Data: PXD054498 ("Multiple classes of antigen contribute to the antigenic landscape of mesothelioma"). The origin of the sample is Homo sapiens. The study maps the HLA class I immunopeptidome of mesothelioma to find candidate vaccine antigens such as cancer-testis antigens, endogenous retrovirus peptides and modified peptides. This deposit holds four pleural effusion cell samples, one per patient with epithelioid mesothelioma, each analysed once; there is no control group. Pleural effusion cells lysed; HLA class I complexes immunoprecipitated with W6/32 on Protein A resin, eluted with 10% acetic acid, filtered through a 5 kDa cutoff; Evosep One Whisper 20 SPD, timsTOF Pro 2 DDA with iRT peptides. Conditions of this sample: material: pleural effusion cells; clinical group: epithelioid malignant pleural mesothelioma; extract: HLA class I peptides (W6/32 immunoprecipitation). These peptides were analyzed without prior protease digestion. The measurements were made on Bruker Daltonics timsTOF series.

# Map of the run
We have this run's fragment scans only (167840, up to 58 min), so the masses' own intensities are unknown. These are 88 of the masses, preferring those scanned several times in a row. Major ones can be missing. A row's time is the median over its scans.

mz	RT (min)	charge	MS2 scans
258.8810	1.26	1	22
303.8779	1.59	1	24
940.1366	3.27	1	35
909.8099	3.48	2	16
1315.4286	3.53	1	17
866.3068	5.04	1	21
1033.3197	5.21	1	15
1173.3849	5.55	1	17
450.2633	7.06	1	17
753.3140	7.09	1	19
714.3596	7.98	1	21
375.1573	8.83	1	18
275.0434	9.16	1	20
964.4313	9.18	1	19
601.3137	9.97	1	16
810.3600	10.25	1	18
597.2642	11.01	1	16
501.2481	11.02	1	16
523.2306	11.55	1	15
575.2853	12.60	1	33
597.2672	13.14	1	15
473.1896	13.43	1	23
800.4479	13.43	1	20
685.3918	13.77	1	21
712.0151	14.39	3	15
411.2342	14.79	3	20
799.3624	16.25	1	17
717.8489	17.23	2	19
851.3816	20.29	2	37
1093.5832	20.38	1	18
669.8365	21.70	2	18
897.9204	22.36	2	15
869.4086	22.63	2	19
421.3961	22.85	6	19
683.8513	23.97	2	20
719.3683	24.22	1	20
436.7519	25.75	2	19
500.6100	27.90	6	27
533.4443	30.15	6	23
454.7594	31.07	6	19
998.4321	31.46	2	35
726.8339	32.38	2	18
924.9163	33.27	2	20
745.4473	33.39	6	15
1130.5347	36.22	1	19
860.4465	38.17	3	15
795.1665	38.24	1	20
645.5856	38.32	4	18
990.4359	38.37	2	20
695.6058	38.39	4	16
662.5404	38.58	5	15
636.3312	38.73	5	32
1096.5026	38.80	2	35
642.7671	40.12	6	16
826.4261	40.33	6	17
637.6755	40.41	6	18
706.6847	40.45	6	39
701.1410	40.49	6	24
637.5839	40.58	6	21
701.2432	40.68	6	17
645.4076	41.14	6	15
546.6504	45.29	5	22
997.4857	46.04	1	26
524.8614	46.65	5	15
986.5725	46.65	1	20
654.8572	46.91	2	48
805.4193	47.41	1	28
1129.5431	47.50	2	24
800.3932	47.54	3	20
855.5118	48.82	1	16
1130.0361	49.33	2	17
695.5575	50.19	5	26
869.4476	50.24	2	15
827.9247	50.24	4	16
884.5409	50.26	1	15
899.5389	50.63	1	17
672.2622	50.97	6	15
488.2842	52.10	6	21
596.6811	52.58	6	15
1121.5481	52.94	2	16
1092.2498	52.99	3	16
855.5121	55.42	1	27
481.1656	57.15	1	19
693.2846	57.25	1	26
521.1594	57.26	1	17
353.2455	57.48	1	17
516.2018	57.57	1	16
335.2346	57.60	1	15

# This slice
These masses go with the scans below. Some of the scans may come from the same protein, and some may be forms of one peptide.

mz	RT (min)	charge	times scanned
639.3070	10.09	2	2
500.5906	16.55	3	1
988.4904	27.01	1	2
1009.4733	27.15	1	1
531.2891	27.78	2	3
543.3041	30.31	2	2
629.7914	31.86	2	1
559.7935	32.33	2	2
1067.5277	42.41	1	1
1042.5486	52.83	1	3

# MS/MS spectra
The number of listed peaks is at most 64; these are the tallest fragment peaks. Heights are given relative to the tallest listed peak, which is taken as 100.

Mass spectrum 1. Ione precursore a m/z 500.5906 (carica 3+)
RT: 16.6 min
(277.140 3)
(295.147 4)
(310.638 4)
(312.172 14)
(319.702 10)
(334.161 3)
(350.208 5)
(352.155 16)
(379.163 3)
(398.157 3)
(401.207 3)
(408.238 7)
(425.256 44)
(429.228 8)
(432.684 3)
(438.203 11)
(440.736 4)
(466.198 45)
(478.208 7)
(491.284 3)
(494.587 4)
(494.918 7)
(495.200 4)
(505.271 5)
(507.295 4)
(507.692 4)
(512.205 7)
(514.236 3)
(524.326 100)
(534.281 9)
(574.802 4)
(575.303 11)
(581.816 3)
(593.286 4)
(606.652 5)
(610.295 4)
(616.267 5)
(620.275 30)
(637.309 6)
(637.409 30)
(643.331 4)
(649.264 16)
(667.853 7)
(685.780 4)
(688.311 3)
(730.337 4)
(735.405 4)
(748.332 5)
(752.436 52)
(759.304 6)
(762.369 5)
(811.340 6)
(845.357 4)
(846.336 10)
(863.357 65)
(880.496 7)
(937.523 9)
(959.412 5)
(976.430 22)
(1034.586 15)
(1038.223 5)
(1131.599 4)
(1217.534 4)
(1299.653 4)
Ion assignments: 312.172 = y(2); 425.256 = y(3); 524.326 = y(4); 637.409 = y(5); 752.436 = y(6); 880.496 = y(7); 440.736 = y(7)++; 937.523 = y(8); 1034.586 = y(9); 574.802 = y(10)++; 643.331 = y(11)++; 429.228 = y(11)+++; 352.155 = b(3); 466.198 = b(4); 620.275 = b(6); 310.638 = b(6)++; 748.332 = b(7); 863.357 = b(8); 976.430 = b(9); 295.147 = y(2)-NH3; 408.238 = y(3)-NH3; 507.295 = y(4)-NH3; 735.405 = y(6)-NH3; 1131.599 = y(10)-NH3; 730.337 = b(7)-H2O; 845.357 = b(8)-H2O; 846.336 = b(8)-NH3; 959.412 = b(9)-NH3; 438.203 = a(4); 494.587 = precursor-H2O+++; 494.918 = precursor-NH3+++; 398.157 = internal PGQD
Sequences that fit:
  DVHNPGQDLVIHR, probability 99%
Protein: General transcription factor 3C polypeptide 4 (GTF3C4, Q9UKN8)

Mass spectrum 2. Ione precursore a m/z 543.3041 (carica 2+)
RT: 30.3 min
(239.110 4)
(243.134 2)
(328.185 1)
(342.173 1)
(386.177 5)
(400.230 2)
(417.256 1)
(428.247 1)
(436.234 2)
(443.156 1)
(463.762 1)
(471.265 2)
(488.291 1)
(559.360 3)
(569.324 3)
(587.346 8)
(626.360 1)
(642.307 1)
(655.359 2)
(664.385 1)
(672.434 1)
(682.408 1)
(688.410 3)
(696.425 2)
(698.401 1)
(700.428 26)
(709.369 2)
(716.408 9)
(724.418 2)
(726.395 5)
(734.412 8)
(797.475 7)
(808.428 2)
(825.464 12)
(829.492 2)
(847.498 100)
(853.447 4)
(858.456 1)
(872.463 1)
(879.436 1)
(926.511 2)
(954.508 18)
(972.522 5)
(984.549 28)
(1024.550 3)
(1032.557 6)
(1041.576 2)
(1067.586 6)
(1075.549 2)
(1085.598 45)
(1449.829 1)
Ion assignments: 587.346 = y(5); 700.428 = y(6); 847.498 = y(7); 984.549 = y(8); 239.110 = b(2); 386.177 = b(3); 655.359 = b(5); 328.185 = b(5)++; 726.395 = b(6); 825.464 = b(7); 954.508 = b(8); 243.134 = y(2)-H2O; 569.324 = y(5)-H2O; 682.408 = y(6)-H2O; 829.492 = y(7)-H2O; 709.369 = b(6)-NH3; 808.428 = b(7)-NH3; 698.401 = a(6); 797.475 = a(7); 926.511 = a(8); 1085.598 = precursor; 417.256 = internal FIR; 488.291 = internal FIRA
Sequences that fit:
  THFIRAVEL, probability 99%
Protein: Perforin-1 (PRF1, P14222)

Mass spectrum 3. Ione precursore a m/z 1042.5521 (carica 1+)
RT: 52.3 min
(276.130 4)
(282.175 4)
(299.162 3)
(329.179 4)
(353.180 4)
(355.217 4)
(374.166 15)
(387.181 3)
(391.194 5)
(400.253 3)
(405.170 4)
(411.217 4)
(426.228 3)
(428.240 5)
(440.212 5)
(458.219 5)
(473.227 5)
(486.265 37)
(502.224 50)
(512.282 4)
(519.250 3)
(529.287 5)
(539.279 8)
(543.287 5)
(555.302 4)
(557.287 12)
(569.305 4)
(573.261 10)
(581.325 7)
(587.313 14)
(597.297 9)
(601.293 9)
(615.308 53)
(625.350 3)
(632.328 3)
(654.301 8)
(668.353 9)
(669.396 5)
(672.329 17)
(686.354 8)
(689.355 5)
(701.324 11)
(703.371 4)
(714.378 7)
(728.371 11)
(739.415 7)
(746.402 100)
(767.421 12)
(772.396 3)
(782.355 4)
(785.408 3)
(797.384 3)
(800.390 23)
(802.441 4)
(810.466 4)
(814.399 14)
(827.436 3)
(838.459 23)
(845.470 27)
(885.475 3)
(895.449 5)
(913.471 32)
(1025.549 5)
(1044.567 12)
Ion assignments: 276.130 = y(2); 486.265 = y(4); 615.308 = y(5); 785.408 = y(7); 428.240 = b(5); 557.287 = b(6); 767.421 = b(8); 838.459 = b(9); 597.297 = y(5)-H2O; 539.279 = b(6)-H2O; 400.253 = a(5); 529.287 = a(6); 739.415 = a(8); 810.466 = a(9); 282.175 = internal PLA; 387.181 = internal SGLE; 411.217 = internal EPLA
Sequences that fit:
  AVSGLEPLAW, probability 99%
Protein: General transcription factor 3C polypeptide 4 (GTF3C4, Q9UKN8)

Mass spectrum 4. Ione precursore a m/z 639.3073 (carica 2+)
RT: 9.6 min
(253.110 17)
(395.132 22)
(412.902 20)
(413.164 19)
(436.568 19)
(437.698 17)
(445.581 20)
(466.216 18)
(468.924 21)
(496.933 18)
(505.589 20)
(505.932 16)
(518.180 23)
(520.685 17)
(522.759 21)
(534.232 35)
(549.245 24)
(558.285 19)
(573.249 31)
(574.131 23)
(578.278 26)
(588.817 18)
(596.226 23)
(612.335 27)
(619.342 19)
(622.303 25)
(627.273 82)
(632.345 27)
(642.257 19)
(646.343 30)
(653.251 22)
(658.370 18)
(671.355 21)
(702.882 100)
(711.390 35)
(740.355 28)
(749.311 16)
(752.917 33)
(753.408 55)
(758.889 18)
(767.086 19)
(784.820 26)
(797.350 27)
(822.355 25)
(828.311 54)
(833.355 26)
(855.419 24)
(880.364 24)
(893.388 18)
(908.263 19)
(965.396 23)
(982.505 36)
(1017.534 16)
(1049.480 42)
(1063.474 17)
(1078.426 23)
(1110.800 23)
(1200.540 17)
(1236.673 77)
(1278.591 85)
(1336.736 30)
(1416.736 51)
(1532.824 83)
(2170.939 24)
Ion assignments: 822.355 = y(6); 1049.480 = y(8); 612.335 = b(5); 982.505 = b(8)
Sequences that fit:
  EVLNRQNQNY, probability 75%
  LTQISSNM(ox)PSSP, probability 10%
Protein: Ninein-like protein (NINL, Q9Y2I6), if the peptide is right

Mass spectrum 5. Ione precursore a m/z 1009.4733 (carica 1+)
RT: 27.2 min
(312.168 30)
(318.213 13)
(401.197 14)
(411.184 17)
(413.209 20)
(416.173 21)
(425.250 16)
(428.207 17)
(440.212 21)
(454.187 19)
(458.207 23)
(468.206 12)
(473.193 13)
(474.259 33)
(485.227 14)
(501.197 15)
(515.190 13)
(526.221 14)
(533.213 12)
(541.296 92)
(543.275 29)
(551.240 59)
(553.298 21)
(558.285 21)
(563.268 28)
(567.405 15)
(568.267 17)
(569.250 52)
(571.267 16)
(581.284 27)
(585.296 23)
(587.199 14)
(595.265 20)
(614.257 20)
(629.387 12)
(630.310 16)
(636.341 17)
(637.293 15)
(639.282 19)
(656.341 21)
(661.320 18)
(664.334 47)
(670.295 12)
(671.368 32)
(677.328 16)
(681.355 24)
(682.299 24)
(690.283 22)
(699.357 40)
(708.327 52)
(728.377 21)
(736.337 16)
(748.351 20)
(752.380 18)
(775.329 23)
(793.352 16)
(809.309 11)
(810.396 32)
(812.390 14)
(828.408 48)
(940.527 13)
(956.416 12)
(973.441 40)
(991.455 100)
Ion assignments: 639.282 = y(6); 752.380 = y(7); 428.207 = b(4); 485.227 = b(5); 699.357 = b(7); 828.408 = b(8); 411.184 = b(4)-NH3; 468.206 = b(5)-NH3; 568.267 = b(6)-H2O; 569.250 = b(6)-NH3; 681.355 = b(7)-H2O; 810.396 = b(8)-H2O; 671.368 = a(7); 991.455 = precursor-H2O; 401.197 = internal GTLE
Sequences that fit:
  QELGGTLEY, probability 75%
  NAIEGLTEY, probability 20%
Protein: Thiamine-triphosphatase (THTPA, Q9BU02), if the peptide is right

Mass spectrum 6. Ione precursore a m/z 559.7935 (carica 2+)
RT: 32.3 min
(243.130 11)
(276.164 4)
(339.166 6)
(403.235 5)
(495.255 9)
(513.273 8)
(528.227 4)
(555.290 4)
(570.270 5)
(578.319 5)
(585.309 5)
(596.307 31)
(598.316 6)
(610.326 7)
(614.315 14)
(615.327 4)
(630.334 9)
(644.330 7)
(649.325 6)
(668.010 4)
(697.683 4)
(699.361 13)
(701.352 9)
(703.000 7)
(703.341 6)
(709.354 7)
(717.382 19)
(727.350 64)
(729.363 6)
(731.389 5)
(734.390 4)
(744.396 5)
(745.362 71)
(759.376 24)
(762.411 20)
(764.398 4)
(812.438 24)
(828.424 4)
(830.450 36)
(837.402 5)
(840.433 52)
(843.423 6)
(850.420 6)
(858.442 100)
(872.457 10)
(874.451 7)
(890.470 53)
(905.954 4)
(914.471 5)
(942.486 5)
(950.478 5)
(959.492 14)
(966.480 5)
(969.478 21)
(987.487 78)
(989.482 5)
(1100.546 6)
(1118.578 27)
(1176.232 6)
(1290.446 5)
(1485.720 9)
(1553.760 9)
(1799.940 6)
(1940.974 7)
Ion assignments: 762.411 = y(6); 890.470 = y(7); 513.273 = b(4); 614.315 = b(5); 745.362 = b(6); 858.442 = b(7); 987.487 = b(8); 243.130 = y(2)-H2O; 744.396 = y(6)-H2O; 872.457 = y(7)-H2O; 339.166 = b(3)-H2O; 596.307 = b(5)-H2O; 727.350 = b(6)-H2O; 840.433 = b(7)-H2O; 969.478 = b(8)-H2O; 830.450 = a(7); 959.492 = a(8); 1118.578 = precursor; 615.327 = b(5) 13C
Sequences that fit:
  EVQRTMLEL, probability 99%
Protein: 26S proteasome regulatory subunit 6A (PSMC3, P17980) (or a close relative)

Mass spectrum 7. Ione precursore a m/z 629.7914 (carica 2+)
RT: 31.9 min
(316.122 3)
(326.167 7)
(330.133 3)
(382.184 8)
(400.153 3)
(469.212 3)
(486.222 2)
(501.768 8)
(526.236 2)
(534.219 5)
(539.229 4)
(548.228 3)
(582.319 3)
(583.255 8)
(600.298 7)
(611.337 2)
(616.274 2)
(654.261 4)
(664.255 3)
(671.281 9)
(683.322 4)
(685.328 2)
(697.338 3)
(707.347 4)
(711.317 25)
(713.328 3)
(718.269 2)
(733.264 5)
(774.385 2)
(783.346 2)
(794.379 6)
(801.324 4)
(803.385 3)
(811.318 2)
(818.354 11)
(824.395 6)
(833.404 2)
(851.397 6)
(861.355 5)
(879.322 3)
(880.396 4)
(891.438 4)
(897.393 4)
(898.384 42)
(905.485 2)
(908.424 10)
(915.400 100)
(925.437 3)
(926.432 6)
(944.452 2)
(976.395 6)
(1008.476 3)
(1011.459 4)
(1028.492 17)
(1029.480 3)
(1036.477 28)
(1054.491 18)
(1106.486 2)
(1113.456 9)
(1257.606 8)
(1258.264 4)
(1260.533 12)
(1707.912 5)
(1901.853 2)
Ion assignments: 671.281 = y(6); 818.354 = y(7); 915.400 = y(8); 1028.492 = y(9); 926.432 = b(9); 1054.491 = b(10); 316.122 = y(2)-NH3; 654.261 = y(6)-NH3; 801.324 = y(7)-NH3; 897.393 = y(8)-H2O; 898.384 = y(8)-NH3; 1011.459 = y(9)-NH3; 326.167 = b(3)-H2O; 707.347 = b(6)-H2O; 794.379 = b(7)-H2O; 851.397 = b(8)-H2O; 908.424 = b(9)-H2O; 1036.477 = b(10)-H2O; 382.184 = internal PFH; 469.212 = internal PFHS; 526.236 = internal PFHSG; 583.255 = internal PFHSGG; 1029.480 = y(9) 13C
Sequences that fit:
  ETLPFHSGGQW, probability 99%
Protein: Centriolin (CNTRL, Q7Z7A1)

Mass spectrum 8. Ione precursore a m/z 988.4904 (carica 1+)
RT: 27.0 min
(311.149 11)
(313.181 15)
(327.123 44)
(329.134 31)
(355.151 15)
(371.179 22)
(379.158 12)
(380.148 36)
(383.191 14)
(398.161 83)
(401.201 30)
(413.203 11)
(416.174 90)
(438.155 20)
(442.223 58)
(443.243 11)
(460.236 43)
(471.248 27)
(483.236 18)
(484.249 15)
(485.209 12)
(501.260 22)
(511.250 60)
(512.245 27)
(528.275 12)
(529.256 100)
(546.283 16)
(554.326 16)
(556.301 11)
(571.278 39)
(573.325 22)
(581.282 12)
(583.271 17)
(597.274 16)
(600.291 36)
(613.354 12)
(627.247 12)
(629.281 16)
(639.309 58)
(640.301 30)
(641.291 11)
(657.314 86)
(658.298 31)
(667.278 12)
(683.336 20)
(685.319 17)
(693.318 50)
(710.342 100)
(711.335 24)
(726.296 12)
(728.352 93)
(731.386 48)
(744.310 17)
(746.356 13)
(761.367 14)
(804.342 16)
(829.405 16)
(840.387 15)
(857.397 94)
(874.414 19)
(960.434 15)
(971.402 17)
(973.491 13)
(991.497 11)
Ion assignments: 460.236 = y(4); 573.325 = y(5); 731.386 = y(7); 416.174 = b(4); 529.256 = b(5); 657.314 = b(6); 728.352 = b(7); 857.397 = b(8); 442.223 = y(4)-H2O; 398.161 = b(4)-H2O; 511.250 = b(5)-H2O; 639.309 = b(6)-H2O; 710.342 = b(7)-H2O; 501.260 = a(5); 829.405 = a(8); 313.181 = internal ALQ; 512.245 = b(5)-H2O 13C; 711.335 = b(7)-H2O 13C
Sequences that fit:
  EQSALQAEL, probability 99%
Protein: Centriolin (CNTRL, Q7Z7A1)

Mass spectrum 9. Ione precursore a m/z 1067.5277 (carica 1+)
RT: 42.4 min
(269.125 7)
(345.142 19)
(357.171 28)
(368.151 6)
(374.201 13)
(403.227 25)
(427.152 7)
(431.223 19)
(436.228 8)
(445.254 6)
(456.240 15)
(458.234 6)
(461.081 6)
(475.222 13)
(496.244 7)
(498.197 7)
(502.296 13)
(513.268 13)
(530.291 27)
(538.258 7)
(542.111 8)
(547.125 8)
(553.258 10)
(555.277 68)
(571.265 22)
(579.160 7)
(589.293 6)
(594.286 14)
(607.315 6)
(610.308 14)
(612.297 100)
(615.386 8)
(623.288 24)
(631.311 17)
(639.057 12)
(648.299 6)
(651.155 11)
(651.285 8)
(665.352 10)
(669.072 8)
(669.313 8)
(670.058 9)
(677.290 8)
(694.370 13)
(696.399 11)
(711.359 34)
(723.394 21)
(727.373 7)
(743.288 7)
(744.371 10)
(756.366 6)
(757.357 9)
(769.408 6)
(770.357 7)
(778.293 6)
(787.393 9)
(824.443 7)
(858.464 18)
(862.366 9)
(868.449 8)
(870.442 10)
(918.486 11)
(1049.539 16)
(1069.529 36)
Ion assignments: 345.142 = y(2); 458.234 = y(3); 555.277 = y(4); 612.297 = y(5); 711.359 = y(6); 824.443 = y(7); 357.171 = b(3); 456.240 = b(4); 513.268 = b(5); 610.308 = b(6); 723.394 = b(7); 496.244 = b(5)-NH3; 868.449 = b(8)-H2O; 1049.539 = precursor-H2O; 374.201 = internal PLY; 431.223 = internal GPLY
Sequences that fit:
  NEIVGPLYY, probability 99%
Protein: TBC1 domain family member 13 (TBC1D13, Q9NVG8)

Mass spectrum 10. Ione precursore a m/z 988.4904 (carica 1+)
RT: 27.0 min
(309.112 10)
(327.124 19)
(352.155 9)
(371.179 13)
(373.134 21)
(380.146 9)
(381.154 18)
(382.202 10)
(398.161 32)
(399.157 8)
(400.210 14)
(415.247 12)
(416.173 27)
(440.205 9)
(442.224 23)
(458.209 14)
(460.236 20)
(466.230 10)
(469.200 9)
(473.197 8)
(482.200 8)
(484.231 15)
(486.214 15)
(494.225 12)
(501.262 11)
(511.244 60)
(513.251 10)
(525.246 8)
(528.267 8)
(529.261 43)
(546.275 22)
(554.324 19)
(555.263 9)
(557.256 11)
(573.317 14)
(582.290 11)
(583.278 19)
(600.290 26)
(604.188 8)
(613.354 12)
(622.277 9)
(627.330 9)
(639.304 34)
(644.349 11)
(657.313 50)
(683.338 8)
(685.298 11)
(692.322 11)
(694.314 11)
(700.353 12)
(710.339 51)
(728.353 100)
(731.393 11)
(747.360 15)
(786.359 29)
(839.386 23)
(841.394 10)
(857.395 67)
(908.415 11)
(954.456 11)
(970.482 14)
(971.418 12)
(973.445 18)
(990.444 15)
The same precursor as scan 8 and at about the same time. Shared peaks include that scan's b(4), b(5), b(6), b(7), b(8), y(4), y(5) and y(7).
Ion assignments: 460.236 = y(4); 573.317 = y(5); 644.349 = y(6); 731.393 = y(7); 416.173 = b(4); 529.261 = b(5); 657.313 = b(6); 728.353 = b(7); 857.395 = b(8); 442.224 = y(4)-H2O; 627.330 = y(6)-NH3; 398.161 = b(4)-H2O; 511.244 = b(5)-H2O; 639.304 = b(6)-H2O; 710.339 = b(7)-H2O; 839.386 = b(8)-H2O; 501.262 = a(5); 700.353 = a(7); 970.482 = precursor-H2O; 400.210 = internal QSAL; 399.157 = b(4)-H2O 13C
Sequences that fit:
  EQSALQAEL, probability 99%
Protein: Centriolin (CNTRL, Q7Z7A1)

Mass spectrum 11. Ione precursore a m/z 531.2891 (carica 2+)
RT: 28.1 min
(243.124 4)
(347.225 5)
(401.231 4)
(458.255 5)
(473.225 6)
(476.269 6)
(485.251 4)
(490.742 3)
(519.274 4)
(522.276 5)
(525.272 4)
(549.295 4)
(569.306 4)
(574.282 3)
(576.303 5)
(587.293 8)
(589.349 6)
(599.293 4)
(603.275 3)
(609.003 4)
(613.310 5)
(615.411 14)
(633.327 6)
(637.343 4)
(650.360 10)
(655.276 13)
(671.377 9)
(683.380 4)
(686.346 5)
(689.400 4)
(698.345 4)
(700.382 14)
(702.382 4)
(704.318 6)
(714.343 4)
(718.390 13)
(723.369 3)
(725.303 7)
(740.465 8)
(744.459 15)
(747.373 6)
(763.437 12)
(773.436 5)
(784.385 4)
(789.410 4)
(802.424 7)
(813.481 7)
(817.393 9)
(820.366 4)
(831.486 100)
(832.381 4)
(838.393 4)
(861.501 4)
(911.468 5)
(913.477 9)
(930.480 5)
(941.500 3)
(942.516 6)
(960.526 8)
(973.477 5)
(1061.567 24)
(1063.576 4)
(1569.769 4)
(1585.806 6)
Ion assignments: 347.225 = y(3); 476.269 = y(4); 589.349 = y(5); 718.390 = y(6); 831.486 = y(7); 960.526 = y(8); 473.225 = b(4); 930.480 = b(8); 458.255 = y(4)-H2O; 700.382 = y(6)-H2O; 813.481 = y(7)-H2O; 942.516 = y(8)-H2O; 913.477 = b(8)-NH3; 522.276 = precursor-H2O++; 1061.567 = precursor
Sequences that fit:
  TELEIEKSL, probability 99%
Protein: Centriolin (CNTRL, Q7Z7A1)

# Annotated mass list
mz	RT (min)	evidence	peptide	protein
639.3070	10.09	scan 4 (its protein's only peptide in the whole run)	EVLNRQNQNY (uncertain)	NINL, if the peptide is right (rests on one peptide)
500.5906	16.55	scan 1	DVHNPGQDLVIHR	GTF3C4
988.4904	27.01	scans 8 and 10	EQSALQAEL	CNTRL
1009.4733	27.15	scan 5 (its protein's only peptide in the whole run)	QELGGTLEY (uncertain)	THTPA, if the peptide is right (rests on one peptide)
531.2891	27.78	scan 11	TELEIEKSL	CNTRL
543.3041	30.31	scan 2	THFIRAVEL	PRF1
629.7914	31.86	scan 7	ETLPFHSGGQW	CNTRL
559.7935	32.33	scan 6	EVQRTMLEL	PSMC3 (or a close relative)
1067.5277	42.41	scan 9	NEIVGPLYY	TBC1D13
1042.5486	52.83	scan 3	AVSGLEPLAW	GTF3C4

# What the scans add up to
- Scans 1 and 3: 2 peptides of General transcription factor 3C polypeptide 4 (GTF3C4, Q9UKN8). These scans cover residues 63-72 and 94-106 of its 822 residues.
- Scans 7, 8, 10 and 11: 3 peptides of Centriolin (CNTRL, Q7Z7A1). These scans cover residues 42-52, 736-744 and 1403-1411 of its 2325 residues.